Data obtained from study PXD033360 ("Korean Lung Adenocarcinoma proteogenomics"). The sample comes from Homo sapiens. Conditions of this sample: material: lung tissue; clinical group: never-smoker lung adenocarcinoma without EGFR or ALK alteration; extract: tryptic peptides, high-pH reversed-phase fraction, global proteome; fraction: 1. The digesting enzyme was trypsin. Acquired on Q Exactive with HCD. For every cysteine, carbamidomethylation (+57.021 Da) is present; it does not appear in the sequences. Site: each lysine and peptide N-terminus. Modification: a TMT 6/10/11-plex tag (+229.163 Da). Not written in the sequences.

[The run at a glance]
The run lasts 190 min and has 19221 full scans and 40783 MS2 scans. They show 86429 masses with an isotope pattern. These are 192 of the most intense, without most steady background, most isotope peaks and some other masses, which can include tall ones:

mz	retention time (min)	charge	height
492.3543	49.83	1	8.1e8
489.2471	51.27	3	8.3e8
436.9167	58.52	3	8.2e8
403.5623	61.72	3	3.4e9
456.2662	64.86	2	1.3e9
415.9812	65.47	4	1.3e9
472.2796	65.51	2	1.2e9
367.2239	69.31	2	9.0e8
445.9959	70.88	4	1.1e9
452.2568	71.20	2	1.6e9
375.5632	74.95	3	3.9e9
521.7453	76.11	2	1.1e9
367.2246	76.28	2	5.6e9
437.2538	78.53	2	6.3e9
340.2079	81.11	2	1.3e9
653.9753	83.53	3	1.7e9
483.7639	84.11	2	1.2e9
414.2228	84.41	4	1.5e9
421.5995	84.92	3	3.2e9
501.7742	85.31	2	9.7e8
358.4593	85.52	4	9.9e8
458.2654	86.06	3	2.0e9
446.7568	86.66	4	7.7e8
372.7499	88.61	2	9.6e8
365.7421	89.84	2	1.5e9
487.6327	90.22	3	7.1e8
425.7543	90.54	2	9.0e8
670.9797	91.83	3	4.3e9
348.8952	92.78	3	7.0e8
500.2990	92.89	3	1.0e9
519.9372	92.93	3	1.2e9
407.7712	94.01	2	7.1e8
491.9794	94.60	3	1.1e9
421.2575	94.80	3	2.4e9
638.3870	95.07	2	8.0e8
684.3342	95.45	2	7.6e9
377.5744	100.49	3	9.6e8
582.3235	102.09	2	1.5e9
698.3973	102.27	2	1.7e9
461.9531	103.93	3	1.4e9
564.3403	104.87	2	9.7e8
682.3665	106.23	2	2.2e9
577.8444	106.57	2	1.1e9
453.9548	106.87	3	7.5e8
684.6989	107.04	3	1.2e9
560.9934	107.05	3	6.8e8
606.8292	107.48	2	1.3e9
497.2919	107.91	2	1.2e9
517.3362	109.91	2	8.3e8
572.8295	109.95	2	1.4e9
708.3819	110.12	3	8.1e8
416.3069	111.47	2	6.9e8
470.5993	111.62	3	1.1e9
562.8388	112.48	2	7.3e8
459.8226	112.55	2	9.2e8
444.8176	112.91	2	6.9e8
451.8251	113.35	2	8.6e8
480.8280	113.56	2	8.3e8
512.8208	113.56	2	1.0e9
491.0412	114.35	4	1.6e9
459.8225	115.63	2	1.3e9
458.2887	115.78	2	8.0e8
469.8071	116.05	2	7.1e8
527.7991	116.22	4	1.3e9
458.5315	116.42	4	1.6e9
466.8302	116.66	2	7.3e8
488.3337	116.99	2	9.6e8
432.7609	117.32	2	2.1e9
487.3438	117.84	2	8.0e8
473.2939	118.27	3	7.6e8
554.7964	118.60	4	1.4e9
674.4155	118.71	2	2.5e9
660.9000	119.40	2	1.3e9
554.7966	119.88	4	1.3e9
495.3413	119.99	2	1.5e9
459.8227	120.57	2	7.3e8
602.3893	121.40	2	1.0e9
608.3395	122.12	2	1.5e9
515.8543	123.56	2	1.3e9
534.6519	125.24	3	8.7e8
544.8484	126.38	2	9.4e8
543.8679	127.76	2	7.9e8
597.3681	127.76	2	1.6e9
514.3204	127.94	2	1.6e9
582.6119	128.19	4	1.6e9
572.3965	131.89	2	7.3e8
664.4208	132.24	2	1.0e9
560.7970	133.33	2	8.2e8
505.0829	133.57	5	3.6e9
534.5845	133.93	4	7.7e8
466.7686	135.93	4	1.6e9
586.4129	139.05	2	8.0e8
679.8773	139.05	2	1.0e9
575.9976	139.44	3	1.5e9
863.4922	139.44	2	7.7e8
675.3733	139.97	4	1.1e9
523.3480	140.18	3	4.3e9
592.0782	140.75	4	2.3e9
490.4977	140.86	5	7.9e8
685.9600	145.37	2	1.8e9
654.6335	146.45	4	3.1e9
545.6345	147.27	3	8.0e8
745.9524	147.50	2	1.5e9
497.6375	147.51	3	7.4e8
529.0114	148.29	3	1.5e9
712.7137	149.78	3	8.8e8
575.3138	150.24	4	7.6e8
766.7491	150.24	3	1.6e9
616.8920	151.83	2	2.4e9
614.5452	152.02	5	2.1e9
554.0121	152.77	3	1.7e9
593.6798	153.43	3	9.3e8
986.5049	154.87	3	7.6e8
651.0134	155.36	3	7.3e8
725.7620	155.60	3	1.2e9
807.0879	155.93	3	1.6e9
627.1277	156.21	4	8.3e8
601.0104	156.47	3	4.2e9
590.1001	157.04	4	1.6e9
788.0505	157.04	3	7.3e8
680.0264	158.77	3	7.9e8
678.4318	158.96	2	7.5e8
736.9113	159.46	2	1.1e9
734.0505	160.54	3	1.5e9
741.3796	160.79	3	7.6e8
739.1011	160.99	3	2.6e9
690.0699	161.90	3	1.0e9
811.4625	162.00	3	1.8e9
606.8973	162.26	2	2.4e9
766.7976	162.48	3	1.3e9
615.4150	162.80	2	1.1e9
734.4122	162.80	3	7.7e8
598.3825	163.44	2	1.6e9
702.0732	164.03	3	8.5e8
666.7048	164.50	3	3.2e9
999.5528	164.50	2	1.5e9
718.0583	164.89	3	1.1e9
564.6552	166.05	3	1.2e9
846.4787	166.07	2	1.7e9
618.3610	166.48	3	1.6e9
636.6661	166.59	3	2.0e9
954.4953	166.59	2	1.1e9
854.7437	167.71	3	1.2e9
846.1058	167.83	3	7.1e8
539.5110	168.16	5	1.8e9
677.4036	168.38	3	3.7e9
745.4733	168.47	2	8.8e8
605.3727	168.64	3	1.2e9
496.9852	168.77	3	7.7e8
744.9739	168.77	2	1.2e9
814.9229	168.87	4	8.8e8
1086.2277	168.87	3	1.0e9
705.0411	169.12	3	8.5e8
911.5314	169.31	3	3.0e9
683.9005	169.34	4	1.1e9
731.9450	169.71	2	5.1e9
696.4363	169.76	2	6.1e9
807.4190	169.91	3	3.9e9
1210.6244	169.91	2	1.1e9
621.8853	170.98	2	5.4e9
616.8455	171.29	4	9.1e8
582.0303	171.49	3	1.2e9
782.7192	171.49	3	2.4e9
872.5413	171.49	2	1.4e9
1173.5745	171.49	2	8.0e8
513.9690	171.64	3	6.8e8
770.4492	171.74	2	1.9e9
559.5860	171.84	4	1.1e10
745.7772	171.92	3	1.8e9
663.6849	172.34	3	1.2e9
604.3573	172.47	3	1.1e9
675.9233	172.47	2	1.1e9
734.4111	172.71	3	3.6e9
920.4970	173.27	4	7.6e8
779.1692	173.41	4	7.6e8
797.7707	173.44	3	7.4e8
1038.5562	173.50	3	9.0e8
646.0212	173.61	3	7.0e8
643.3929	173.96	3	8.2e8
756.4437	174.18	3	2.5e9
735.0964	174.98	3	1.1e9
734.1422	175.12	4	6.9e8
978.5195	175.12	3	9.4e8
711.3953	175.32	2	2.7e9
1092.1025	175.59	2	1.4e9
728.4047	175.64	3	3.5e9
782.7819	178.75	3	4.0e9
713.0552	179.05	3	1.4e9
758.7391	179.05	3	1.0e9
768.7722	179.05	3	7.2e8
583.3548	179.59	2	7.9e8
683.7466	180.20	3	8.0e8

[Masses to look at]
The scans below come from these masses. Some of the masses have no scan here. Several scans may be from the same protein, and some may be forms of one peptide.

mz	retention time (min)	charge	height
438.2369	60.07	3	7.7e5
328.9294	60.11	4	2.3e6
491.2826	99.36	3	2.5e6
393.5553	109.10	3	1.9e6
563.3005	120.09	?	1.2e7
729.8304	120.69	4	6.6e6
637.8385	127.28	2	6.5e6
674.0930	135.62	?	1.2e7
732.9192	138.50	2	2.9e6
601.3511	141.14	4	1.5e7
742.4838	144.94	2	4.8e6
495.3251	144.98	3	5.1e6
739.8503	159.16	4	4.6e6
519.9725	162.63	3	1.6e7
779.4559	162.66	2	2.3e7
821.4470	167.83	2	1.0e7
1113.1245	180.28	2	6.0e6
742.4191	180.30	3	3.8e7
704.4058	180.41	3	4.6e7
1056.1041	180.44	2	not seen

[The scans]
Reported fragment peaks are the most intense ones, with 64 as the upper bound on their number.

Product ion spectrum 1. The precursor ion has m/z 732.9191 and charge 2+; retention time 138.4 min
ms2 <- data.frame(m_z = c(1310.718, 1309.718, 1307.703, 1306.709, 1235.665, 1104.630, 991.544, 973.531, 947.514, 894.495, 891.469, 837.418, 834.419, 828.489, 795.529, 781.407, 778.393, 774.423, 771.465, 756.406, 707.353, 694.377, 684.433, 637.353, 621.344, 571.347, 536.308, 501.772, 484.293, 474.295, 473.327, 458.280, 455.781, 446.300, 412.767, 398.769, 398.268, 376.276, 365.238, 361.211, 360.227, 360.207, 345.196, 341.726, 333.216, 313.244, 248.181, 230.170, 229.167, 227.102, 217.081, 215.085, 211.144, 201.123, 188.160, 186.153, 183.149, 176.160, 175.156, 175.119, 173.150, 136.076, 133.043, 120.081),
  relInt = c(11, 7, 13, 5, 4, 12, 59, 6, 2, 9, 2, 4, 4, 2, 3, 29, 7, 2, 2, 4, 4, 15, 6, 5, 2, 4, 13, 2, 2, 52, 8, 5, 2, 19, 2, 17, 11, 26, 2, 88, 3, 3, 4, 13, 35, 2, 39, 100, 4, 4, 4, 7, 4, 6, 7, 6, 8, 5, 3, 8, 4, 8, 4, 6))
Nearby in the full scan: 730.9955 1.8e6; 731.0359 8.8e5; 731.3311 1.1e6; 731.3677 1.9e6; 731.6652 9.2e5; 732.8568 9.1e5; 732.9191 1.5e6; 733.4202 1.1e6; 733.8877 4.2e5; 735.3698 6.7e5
Leading candidate: MLPISGTCK, probability 0.99
Protein: THUMP domain-containing protein 1 (THUMPD1, Q9NXG2)
Identified fragments:
cleaved tag	230.170
b1+	361.211
y7+	991.544
b2+	474.295
a1+	333.216
y5+	781.407
y1+	376.276
a2+	446.300
y4+	694.377
y2+	536.308
y8+	1104.630
y6+	894.495
internal LP-CO	183.149
internal IS	201.123
b4+	684.433
y7-H2O+	973.531
y3+	637.353
Imm-C(cam)	133.043
internal LP	211.144
b3+	571.347
b5+	771.465
b6+	828.489

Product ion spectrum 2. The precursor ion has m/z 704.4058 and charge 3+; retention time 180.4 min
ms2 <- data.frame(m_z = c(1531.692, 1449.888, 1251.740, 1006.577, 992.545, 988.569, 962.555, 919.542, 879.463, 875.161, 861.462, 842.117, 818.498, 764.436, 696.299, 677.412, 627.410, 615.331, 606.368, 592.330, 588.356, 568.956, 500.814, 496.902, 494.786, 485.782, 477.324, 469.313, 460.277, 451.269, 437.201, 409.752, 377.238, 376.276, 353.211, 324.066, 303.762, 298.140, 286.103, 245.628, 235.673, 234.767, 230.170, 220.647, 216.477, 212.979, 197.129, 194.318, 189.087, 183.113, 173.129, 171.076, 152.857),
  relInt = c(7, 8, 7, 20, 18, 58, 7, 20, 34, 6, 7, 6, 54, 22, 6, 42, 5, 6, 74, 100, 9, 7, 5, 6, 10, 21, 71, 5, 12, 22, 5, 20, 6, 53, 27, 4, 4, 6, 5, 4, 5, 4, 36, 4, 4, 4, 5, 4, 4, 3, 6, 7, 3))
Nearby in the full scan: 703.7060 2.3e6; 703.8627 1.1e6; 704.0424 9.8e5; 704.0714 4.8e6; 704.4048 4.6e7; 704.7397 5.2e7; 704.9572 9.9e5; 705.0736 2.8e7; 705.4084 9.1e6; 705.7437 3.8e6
Leading candidate: FTNLLTSILDSAETK, probability 0.99
Protein: Kynureninase (KYNU, Q16719)
Identified fragments:
b3+	592.330
y3+	606.368
y2+	477.324
b7-H2O+	988.569
b5+	818.498
y1+	376.276
cleaved tag	230.170
y6+	879.463
y5+	764.436
b6+	919.542
b7+	1006.577
y7+	992.545
b2-H2O+	460.277
y3-H2O+	588.356
internal TS-H2O	171.076
b1+	377.238
internal TS	189.087

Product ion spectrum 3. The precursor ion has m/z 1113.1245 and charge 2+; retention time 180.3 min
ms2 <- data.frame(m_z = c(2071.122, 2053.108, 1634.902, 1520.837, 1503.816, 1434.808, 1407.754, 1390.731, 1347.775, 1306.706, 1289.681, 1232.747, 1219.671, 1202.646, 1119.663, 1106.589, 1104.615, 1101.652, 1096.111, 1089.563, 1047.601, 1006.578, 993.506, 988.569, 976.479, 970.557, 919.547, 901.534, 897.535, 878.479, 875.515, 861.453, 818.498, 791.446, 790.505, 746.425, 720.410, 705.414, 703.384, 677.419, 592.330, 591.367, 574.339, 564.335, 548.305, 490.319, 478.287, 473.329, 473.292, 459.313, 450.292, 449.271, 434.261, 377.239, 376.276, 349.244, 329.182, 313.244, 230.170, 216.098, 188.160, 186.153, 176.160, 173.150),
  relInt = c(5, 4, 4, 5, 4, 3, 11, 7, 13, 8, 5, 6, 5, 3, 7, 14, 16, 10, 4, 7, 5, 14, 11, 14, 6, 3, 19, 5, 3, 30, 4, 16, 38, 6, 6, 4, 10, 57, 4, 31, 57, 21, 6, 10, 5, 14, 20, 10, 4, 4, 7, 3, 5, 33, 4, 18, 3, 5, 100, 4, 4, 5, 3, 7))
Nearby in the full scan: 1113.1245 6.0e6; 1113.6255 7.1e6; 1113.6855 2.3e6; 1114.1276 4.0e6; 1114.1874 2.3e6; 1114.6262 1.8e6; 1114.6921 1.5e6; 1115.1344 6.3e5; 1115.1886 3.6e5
Compared with scan 2, this peptide measures about 114.04 Da heavier. Shared peaks include scan 2's b1+, b3+, b5+, b6+ and b7+. Moved by the same mass: that scan's y1+ to 490.319 (y2+ here), y2+ to 591.367 (y3+ here), y3+ to 720.410 (y4+ here), y5+ to 878.479 (y6+ here), y6+ to 993.506 (y7+ here).
Leading candidate: FTNLLTSILDSAETKN, probability 0.99
Protein: Kynureninase (KYNU, Q16719)
Identified fragments:
cleaved tag	230.170
b4+	705.414
b3+	592.330
b5+	818.498
b1+	377.239
a4+	677.419
y6+	878.479
y3+	591.367
b2+	478.287
b6+	919.547
a1+	349.244
prec-NH3++	1104.615
y6-NH3+	861.453
b7-H2O+	988.569
b7+	1006.578
y2+	490.319
y8+	1106.589
b10+	1347.775
y11+	1407.754
y7+	993.506
b8-H2O+	1101.652
a3+	564.335
y4+	720.410
y10+	1306.706
y8-NH3+	1089.563
b8+	1119.663
y11-NH3+	1390.731
a2+	450.292
y5+	791.446
y7-NH3+	976.479
y3-NH3+	574.339
a5+	790.505
b9+	1232.747
y12+	1520.837
y9+	1219.671
y10-NH3+	1289.681
b6-H2O+	901.534
y12-NH3+	1503.816
y2-NH3+	473.292
y4-NH3+	703.384
internal TN	216.098
internal TK	459.313
internal TNL	329.182
y9-NH3+	1202.646
b11+	1434.808

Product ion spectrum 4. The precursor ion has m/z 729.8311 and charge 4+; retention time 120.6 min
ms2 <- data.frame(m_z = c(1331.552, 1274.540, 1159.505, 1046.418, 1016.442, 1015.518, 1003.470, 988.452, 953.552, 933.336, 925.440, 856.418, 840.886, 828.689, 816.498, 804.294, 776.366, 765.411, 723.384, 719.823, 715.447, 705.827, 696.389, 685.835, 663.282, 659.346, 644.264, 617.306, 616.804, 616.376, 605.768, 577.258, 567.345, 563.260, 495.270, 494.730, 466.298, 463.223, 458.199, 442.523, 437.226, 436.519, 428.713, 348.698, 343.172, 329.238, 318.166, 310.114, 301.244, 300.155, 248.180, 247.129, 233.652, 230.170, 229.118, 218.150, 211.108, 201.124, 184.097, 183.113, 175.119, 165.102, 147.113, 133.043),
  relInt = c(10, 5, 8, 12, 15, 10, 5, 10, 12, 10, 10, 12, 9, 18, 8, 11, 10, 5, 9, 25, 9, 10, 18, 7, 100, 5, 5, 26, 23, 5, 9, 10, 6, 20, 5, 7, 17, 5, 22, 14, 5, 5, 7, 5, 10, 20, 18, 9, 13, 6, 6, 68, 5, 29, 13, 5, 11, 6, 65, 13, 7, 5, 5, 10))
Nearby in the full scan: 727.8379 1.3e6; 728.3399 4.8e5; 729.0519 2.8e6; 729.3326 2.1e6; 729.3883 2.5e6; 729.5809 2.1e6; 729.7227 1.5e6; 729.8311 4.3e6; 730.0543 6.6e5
Leading candidate: no peptide assigned

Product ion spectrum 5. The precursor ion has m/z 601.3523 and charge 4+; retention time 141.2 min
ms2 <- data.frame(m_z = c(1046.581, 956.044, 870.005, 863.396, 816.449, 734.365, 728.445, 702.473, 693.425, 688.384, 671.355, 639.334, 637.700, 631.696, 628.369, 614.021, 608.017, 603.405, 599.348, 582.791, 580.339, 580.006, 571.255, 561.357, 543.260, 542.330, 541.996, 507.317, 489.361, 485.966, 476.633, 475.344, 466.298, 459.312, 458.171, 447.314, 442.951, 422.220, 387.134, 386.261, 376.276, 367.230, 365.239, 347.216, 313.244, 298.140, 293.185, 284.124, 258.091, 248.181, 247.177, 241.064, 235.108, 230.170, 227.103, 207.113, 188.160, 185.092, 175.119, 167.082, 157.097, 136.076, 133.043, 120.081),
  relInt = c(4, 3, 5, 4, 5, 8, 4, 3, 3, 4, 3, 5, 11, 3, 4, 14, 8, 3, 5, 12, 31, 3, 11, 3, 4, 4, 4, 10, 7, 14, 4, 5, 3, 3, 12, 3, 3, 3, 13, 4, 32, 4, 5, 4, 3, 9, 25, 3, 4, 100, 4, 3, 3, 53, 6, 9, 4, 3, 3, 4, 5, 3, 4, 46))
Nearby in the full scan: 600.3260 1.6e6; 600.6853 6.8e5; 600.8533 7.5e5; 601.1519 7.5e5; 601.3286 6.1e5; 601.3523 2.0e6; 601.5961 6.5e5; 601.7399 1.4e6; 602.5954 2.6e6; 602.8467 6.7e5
Leading candidate: no reliable match

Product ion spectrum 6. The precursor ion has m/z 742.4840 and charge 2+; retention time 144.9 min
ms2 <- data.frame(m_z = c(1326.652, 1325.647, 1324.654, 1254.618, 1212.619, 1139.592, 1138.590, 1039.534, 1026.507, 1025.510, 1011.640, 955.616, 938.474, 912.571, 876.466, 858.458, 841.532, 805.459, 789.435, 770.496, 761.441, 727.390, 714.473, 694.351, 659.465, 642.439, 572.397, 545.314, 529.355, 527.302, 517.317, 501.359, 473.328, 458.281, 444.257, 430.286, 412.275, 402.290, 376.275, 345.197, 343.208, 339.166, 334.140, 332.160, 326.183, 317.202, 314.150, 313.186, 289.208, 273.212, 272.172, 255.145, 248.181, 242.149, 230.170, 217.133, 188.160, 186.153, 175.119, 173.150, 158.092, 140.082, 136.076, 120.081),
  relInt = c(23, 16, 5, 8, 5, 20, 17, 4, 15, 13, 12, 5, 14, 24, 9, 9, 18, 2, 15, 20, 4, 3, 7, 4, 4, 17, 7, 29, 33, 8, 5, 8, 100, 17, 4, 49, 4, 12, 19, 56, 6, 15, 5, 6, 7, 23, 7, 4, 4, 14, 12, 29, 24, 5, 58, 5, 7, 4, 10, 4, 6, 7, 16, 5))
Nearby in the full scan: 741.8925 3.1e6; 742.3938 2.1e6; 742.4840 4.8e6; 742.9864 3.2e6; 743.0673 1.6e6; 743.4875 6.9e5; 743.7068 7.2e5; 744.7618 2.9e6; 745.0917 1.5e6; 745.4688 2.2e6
Leading candidate: SIVLQAAVPK, probability 0.99
Protein: ADP-ribosylation factor-binding protein GGA3 (GGA3, Q9NZ52)
Identified fragments:
y2+	473.328
cleaved tag	230.170
b2+	430.286
b3+	529.355
b7+	912.571
b1+	317.202
b5+	770.496
y1+	376.275
b6+	841.532
b4+	642.439
a2+	402.290
b8+	1011.640
a3+	501.359
y5+	714.473
y3+	572.397
y7+	955.616
internal AAV	242.149
internal LQA	313.186
b2-H2O+	412.275
a1+	289.208
Probable second peptide in the scan: DISPFSYTAPR, charge 2, m/z 741.89; its peaks: y1+ 175.119, y2+ 272.172, y3+ 343.208, y4+ 444.257, b2+ 458.281, b3+ 545.314, y6+ 694.351, b5+ 789.435, b6+ 876.466, y8+ 938.474, y9+ 1025.510, b7+ 1039.534, y10+ 1138.590

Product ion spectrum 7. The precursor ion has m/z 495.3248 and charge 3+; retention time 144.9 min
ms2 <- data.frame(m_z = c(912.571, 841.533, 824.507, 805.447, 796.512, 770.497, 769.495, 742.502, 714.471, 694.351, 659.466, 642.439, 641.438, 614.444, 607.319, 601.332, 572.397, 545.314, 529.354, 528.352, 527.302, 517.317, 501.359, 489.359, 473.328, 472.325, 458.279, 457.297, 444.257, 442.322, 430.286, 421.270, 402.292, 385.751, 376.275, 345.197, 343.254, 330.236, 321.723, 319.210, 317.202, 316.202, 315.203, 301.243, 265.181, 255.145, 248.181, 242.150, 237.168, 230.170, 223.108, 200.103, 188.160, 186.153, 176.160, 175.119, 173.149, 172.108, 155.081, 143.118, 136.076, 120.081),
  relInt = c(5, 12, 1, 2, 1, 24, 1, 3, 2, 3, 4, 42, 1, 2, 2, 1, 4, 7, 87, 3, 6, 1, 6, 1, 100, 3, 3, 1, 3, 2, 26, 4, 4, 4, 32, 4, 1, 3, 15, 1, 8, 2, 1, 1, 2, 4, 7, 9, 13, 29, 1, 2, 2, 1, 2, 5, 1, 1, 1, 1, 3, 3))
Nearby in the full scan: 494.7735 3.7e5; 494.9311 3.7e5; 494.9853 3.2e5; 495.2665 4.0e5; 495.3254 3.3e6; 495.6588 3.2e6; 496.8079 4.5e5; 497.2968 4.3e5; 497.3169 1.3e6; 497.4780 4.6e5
Same neutral mass as scan 6, in a different charge state and at about the same time. The peaks in common include that scan's b4+, b5+, b6+, b7+, y1+, y2+, y3+ and y5+.
Leading candidate: SIVLQAAVPK, probability 0.99
Protein: ADP-ribosylation factor-binding protein GGA3 (GGA3, Q9NZ52)
Identified fragments:
y2+	473.328
b3+	529.354
b4+	642.439
y1+	376.275
cleaved tag	230.170
b2+	430.286
b5+	770.497
y2++	237.168
b6+	841.533
internal LQ	242.150
b1+	317.202
a3+	501.359
b7+	912.571
y3+	572.397
a2+	402.292
a5+	742.502
a4+	614.444
internal QA	200.103
y5+	714.471
y7+++	319.210
internal QA-CO	172.108
b6-NH3+	824.507

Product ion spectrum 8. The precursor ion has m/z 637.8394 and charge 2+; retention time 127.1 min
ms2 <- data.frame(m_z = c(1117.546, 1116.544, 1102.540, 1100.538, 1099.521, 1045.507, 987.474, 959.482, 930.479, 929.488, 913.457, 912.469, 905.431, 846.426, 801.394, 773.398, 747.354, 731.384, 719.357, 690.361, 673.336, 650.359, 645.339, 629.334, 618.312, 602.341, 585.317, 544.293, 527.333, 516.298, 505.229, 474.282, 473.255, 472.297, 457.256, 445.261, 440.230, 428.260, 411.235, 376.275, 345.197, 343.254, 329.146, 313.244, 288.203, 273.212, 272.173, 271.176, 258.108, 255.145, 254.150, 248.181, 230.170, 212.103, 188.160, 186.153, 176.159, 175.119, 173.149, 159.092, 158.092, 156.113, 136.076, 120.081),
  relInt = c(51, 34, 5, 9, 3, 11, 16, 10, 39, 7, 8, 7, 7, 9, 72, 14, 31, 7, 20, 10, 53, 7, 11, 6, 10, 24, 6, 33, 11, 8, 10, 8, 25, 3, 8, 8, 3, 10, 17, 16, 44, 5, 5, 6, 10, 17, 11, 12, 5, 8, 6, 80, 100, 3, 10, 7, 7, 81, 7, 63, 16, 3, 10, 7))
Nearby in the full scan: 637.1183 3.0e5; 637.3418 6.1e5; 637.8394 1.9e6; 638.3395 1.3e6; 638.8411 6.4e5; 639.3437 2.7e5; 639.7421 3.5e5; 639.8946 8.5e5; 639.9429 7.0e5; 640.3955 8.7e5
Leading candidate: DQAEQWLR, probability 0.99
Protein: Actin filament-associated protein 1-like 2 (AFAP1L2, Q8N4X5)
Identified fragments:
cleaved tag	230.170
y1+	175.119
b5+	801.394
Imm-W	159.092
b4+	673.336
b1+	345.197
y7+	930.479
b3+	544.293
b2+	473.255
y4+	602.341
b6+	987.474
y1-NH3+	158.092
a5+	773.398
y2-NH3+	271.176
a4+	645.339
a6+	959.482
y2+	288.203
y3-NH3+	457.256
y7-NH3+	913.457
y3+	474.282
a3+	516.298
a2+	445.261
y5+	731.384
y7-H2O+	912.469
y4-NH3+	585.317
internal EQ	258.108
internal QAE	329.146

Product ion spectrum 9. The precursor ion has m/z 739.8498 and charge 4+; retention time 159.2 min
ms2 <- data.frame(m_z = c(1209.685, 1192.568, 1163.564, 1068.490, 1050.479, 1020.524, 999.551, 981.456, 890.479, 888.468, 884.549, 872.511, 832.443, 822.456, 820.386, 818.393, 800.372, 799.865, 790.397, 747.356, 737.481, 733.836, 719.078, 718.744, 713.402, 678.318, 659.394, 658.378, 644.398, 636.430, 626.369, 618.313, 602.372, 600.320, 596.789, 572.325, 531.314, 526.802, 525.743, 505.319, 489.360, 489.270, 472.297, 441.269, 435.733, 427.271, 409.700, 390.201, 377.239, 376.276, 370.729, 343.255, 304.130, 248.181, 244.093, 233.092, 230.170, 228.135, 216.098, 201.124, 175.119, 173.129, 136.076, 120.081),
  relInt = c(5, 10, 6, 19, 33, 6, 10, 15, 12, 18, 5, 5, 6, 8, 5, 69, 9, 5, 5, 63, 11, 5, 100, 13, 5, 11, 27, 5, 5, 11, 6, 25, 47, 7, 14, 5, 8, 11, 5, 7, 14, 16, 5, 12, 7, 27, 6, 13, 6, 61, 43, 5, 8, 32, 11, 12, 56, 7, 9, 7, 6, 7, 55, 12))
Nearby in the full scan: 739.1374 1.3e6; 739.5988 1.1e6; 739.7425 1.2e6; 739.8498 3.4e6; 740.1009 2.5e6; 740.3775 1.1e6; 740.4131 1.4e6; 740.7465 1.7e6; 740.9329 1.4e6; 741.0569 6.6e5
Leading candidate: CVEEAYSLLNEYGDDM(ox)YGPEK, probability 0.99
Protein: THUMP domain-containing protein 1 (THUMPD1, Q9NXG2)
Identified fragments:
b5+	818.393
b4+	747.356
y1+	376.276
cleaved tag	230.170
Imm-Y	136.076
y3+	602.372
b7-H2O+	1050.479
y4+	659.394
b3+	618.313
b7+	1068.490
b2+	489.270
b6+	981.456
b1+	390.201
internal NE	244.093
y9-CH4SO+	1192.568
internal NE-CO	216.098
y5+	822.456
internal SL-CO	173.129
y2+	505.319
internal SL	201.124
internal LN	228.135
y7-CH4SO+	1020.524
b8-H2O+	1163.564
a5+	790.397

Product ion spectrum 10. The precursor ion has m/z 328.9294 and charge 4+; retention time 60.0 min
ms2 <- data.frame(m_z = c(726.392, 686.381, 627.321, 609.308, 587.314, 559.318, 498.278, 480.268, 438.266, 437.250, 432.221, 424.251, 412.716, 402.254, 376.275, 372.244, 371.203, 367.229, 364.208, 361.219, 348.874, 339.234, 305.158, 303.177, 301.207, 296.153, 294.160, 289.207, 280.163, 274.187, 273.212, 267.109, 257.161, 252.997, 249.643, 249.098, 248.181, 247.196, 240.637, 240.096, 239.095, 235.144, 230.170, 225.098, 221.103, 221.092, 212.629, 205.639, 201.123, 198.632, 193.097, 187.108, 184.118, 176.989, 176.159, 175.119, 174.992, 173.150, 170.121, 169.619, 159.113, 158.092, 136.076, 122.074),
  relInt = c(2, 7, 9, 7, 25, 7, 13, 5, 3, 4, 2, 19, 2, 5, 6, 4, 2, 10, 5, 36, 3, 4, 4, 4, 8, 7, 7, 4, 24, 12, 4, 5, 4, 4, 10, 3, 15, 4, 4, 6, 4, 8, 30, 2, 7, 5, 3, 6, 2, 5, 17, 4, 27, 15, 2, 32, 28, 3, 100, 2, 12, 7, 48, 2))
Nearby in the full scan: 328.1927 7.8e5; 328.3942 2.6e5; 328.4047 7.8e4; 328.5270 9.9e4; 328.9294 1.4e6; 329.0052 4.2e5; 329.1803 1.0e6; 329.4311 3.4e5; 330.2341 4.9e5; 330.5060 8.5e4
Leading candidate: HGYVEHSVR, probability 0.99
Protein: Haptoglobin (HP, P00738)
Identified fragments:
Imm-Y	136.076
y3+	361.219
y1+	175.119
cleaved tag	230.170
b1++	184.118
b3+	587.314
b2+	424.251
internal GY-CO	193.097
y4+	498.278
y2+	274.187
internal SV-CO	159.113
y4++	249.643
b1+	367.229
y5+	627.321
b3++	294.160
y1-NH3+	158.092
a3+	559.318
y5-H2O+	609.308
b4+	686.381
internal GY	221.092
y4-H2O+	480.268
internal EH	267.109
internal SV	187.108
y5-H2O++	305.158
y2-NH3+	257.161
y4-H2O++	240.637
a1+	339.234
internal EH-H2O	249.098
b2++	212.629
internal HS	225.098
y6+	726.392

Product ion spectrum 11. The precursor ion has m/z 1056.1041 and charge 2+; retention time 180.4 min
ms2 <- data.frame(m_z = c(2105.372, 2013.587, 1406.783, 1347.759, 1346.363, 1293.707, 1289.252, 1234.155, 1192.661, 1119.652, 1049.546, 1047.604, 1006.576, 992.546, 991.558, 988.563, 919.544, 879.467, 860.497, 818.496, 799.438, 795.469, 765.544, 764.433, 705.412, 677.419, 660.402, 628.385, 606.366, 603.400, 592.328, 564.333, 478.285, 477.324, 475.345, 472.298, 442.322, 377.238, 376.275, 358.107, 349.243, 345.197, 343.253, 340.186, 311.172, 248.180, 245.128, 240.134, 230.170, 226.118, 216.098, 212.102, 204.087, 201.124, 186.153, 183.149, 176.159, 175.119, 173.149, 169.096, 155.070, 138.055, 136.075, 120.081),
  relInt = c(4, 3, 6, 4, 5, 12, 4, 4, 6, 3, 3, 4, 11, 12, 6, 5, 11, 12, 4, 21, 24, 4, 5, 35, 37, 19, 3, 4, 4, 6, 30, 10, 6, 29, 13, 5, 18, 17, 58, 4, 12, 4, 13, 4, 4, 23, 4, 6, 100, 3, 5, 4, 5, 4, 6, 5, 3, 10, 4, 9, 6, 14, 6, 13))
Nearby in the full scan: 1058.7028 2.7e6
The same neutral mass as scan 2, at another charge and at about the same time. Shared peaks include that scan's b6+, b7+, y1+, y2+, y3+, y5+, y6+ and y7+.
Leading candidate: FTNLLTSILDSAETK, probability 0.99
Protein: Kynureninase (KYNU, Q16719)
Identified fragments:
cleaved tag	230.170
y1+	376.275
b4+	705.412
y5+	764.433
b3+	592.328
y2+	477.324
b5+	818.496
a4+	677.419
b1+	377.238
Imm-F	120.081
y6+	879.467
y10+	1293.707
a1+	349.243
y7+	992.546
b6+	919.544
b7+	1006.576
a3+	564.333
y11+	1406.783
b2+	478.285
y9+	1192.661
b7-H2O+	988.563
internal TN	216.098
b10+	1347.759
y3+	606.366
internal SI	201.124
b8+	1119.652

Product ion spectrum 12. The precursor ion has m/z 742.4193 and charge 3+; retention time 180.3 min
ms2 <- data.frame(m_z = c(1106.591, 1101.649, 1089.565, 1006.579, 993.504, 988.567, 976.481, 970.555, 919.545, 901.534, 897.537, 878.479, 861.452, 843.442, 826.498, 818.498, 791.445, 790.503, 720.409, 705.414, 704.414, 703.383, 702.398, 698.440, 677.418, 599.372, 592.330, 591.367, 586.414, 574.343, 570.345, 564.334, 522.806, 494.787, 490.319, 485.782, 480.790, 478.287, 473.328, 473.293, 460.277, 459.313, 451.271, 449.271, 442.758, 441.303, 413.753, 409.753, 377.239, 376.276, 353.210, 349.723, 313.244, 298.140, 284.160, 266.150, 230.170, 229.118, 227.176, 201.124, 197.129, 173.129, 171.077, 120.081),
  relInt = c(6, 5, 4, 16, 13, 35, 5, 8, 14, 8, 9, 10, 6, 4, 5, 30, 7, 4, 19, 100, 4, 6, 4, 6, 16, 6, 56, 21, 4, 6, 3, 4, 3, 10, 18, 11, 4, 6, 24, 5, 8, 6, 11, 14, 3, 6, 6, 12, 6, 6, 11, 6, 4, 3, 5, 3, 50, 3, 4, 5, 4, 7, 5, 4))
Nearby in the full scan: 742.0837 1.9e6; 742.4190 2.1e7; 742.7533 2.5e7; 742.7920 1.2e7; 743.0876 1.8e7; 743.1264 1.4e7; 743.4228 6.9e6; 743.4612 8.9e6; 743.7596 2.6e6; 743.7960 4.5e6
Same neutral mass as scan 3, in a different charge state and at about the same time. Recurring here: that scan's b7+, y2+, y3+, y4+, y5+, y6+, y7+ and y8+.
Leading candidate: FTNLLTSILDSAETKN, probability 0.99
Protein: Kynureninase (KYNU, Q16719)
Identified fragments:
b4+	705.414
b3+	592.330
cleaved tag	230.170
b7-H2O+	988.567
b5+	818.498
y3+	591.367
y4+	720.409
y2+	490.319
a4+	677.418
b7+	1006.579
b6+	919.545
y7+	993.504
y6+	878.479
b6-H2O+	901.534
b2-H2O+	460.277
y5+	791.445
internal SI-CO	173.129
b1+	377.239
b2+	478.287
internal TK-H2O	441.303
y8+	1106.591
y6-NH3+	861.452
y4-NH3+	703.383
internal TK	459.313
y3-NH3+	574.343
y7-NH3+	976.481
y2-NH3+	473.293
b8-H2O+	1101.649
internal SI	201.124
Imm-F	120.081
y4-H2O+	702.398
a3+	564.334
y8-NH3+	1089.565
a5+	790.503
internal LL	227.176
internal LD	229.118

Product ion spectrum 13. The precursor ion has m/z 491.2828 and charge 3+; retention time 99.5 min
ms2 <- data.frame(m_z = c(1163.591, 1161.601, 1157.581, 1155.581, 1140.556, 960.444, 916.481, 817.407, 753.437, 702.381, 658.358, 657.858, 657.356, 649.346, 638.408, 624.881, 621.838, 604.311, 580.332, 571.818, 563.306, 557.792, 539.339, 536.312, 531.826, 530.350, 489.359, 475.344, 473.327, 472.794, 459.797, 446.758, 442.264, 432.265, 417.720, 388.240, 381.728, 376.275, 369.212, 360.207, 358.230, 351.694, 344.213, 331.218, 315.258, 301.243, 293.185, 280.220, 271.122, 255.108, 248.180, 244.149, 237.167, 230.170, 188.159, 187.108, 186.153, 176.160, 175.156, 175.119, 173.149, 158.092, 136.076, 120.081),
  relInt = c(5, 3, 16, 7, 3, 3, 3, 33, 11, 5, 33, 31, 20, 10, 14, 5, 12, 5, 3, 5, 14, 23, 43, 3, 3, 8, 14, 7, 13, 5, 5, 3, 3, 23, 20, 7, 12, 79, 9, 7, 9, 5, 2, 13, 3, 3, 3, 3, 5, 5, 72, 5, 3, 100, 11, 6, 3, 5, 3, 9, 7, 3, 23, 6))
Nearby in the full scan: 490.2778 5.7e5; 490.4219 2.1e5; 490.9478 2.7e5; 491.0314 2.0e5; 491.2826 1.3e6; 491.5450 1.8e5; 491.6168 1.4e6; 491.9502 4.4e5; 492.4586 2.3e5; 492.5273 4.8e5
Leading candidate: TTMRDVYK, probability 0.99
Protein: Rab GDP dissociation inhibitor beta (GDI2, P50395)
Identified fragments:
cleaved tag	230.170
y1+	376.275
y2+	539.339
b5-NH3+	817.407
Imm-Y	136.076
b2+	432.265
b5++	417.720
b3+	563.306
y3+	638.408
b1+	331.218
y4+	753.437
b4++	360.207
b4-NH3+	702.381
b4-NH3++	351.694
y5-NH3++	446.758
b6-NH3+	916.481

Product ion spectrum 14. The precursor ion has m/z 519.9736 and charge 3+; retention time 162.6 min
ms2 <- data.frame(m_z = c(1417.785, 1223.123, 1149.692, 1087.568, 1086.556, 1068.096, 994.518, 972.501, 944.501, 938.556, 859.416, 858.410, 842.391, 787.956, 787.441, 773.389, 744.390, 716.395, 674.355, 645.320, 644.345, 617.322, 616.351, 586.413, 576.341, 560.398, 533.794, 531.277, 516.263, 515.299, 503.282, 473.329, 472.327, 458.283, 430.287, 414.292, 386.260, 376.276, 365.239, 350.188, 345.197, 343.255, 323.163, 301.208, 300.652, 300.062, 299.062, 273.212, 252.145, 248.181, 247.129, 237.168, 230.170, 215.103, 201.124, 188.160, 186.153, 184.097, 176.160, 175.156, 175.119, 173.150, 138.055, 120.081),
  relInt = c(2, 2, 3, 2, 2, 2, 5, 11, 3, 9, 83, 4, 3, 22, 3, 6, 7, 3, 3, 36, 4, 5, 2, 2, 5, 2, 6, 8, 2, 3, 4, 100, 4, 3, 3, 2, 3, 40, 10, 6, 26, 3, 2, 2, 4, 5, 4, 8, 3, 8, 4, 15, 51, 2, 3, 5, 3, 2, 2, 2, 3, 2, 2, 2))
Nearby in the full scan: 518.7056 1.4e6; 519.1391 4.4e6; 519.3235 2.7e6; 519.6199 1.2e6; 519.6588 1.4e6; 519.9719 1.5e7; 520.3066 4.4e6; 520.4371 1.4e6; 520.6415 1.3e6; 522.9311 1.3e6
Leading candidate: DWNVDLIPK, probability 0.99
Protein: Rab GDP dissociation inhibitor beta (GDI2, P50395) (or a close relative)
Identified fragments:
y2+	473.329
b5+	859.416
cleaved tag	230.170
y1+	376.276
b3+	645.320
b1+	345.197
y2++	237.168
b6+	972.501
b2+	531.277
b4+	744.390
a3+	617.322
a2+	503.282
a4+	716.395
a6+	944.501
b5-NH3+	842.391
internal VD	215.103
y3+	586.413

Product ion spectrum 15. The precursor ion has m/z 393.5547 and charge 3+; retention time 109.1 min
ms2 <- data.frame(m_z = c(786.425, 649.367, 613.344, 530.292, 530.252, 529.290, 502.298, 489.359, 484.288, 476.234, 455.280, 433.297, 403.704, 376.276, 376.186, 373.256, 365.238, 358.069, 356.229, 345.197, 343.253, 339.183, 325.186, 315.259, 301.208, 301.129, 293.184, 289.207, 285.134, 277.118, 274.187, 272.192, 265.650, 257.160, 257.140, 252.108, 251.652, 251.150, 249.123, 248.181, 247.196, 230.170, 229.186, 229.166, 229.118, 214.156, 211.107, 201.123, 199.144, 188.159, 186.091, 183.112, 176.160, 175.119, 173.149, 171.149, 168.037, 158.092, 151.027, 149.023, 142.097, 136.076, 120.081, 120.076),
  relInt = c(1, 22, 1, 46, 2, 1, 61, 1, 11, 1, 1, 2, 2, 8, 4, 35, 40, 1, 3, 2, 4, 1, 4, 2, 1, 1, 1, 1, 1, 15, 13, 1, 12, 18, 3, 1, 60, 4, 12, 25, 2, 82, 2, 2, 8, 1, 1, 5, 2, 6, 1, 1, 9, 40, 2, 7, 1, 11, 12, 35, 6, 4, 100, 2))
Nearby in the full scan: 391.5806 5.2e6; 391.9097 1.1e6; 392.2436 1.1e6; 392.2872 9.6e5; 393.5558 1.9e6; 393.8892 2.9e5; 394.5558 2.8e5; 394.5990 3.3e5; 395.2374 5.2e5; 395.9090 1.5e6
Leading candidate: YHFEVVR, probability 0.99
Protein: Beta-1,3-galactosyl-O-glycosyl-glycoprotein beta-1,6-N-acetylglucosaminyltransferase 3 (GCNT3, O95395)
Identified fragments:
Imm-F	120.081
cleaved tag	230.170
y4+	502.298
y4++	251.652
b2+	530.292
y1+	175.119
a1+	365.238
y3+	373.256
y5+	649.367
y2-NH3+	257.160
internal FE	277.118
y2+	274.187
internal FE-CO	249.123
b2++	265.650
y1-NH3+	158.092
y4-H2O+	484.288
internal EV	229.118
internal VV-CO	171.149
internal EV-CO	201.123
Imm-Y	136.076
internal FEV	376.186
y5++	325.186
y3-NH3+	356.229
internal HF-CO	257.140
internal VV	199.144
b4++	403.704
internal EV-H2O	211.107
y6+	786.425
internal HF	285.134
b3++	339.183

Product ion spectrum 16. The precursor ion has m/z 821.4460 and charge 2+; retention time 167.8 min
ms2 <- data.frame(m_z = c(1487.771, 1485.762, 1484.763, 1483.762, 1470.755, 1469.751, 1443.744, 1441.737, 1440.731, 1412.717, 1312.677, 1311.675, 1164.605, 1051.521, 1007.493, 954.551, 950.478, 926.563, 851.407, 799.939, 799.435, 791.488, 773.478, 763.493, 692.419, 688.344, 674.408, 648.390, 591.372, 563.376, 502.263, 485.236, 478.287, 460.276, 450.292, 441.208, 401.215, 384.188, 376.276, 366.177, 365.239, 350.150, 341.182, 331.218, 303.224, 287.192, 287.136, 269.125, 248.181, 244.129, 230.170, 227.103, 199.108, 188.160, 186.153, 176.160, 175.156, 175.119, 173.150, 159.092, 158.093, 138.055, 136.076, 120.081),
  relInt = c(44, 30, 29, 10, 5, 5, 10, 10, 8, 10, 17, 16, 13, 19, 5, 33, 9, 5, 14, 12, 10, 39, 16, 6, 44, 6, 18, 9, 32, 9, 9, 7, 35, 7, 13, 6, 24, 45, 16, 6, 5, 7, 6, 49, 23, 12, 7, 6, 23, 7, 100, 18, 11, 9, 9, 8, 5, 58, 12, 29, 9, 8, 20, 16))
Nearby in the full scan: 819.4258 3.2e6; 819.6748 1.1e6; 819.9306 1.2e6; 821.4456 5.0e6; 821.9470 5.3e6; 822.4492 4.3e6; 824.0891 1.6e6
Leading candidate: TFLTVYWTPER, probability 0.99
Protein: Intercellular adhesion molecule 1 (ICAM1, P05362)
Identified fragments:
cleaved tag	230.170
y1+	175.119
b1+	331.218
y3-NH3+	384.188
b4+	692.419
b5+	791.488
b2+	478.287
b6+	954.551
b3+	591.372
Imm-W	159.092
y3+	401.215
a1+	303.224
Imm-Y	136.076
y8+	1051.521
b4-H2O+	674.408
internal PE	227.103
y10+ isotope	1312.677
y10+	1311.675
Imm-F	120.081
b5-H2O+	773.478
y6+	851.407
a2+	450.292
y9+	1164.605
internal TP	199.108
a3+	563.376
y7+	950.478
y1-NH3+	158.093
y4+	502.263
b2-H2O+	460.276
internal YW	350.150
y2-NH3+	287.136
y4-NH3+	485.236
y5+	688.344
a5+	763.493

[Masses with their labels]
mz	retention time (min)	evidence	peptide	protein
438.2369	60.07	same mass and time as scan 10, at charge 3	HGYVEHSVR	HP
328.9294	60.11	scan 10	HGYVEHSVR	HP
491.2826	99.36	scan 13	TTMRDVYK	GDI2
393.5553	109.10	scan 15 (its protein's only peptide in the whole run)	YHFEVVR	GCNT3 (rests on one peptide)
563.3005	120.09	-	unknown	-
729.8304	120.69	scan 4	unknown	-
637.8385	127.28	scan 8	DQAEQWLR	AFAP1L2
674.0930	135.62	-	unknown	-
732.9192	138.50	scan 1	MLPISGTCK	THUMPD1
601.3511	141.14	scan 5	unknown	-
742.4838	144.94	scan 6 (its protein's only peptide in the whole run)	SIVLQAAVPK	GGA3 (rests on one peptide)
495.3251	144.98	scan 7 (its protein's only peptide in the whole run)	SIVLQAAVPK	GGA3 (rests on one peptide)
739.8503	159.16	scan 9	CVEEAYSLLNEYGDDM(ox)YGPEK	THUMPD1
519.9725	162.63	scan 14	DWNVDLIPK	GDI2 (or a close relative)
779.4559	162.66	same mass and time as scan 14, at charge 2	DWNVDLIPK	GDI2 (or a close relative)
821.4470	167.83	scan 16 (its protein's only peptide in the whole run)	TFLTVYWTPER	ICAM1 (rests on one peptide)
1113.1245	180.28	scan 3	FTNLLTSILDSAETKN	KYNU
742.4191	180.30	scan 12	FTNLLTSILDSAETKN	KYNU
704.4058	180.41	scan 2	FTNLLTSILDSAETK	KYNU
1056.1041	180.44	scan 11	FTNLLTSILDSAETK	KYNU

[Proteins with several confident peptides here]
- Scans 1 and 9: 2 peptides of THUMP domain-containing protein 1 (THUMPD1, Q9NXG2). These scans cover residues 57-77 and 162-170 of its 353 residues.
- Scans 2, 3, 11 and 12: 2 peptides of Kynureninase (KYNU, Q16719). These scans cover residues 450-465 of its 465 residues.
- Scans 13 and 14: 2 peptides of Rab GDP dissociation inhibitor beta (GDI2, P50395). These scans cover residues 71-79 and 166-173 of its 445 residues. 1 of the peptides could also come from a close relative.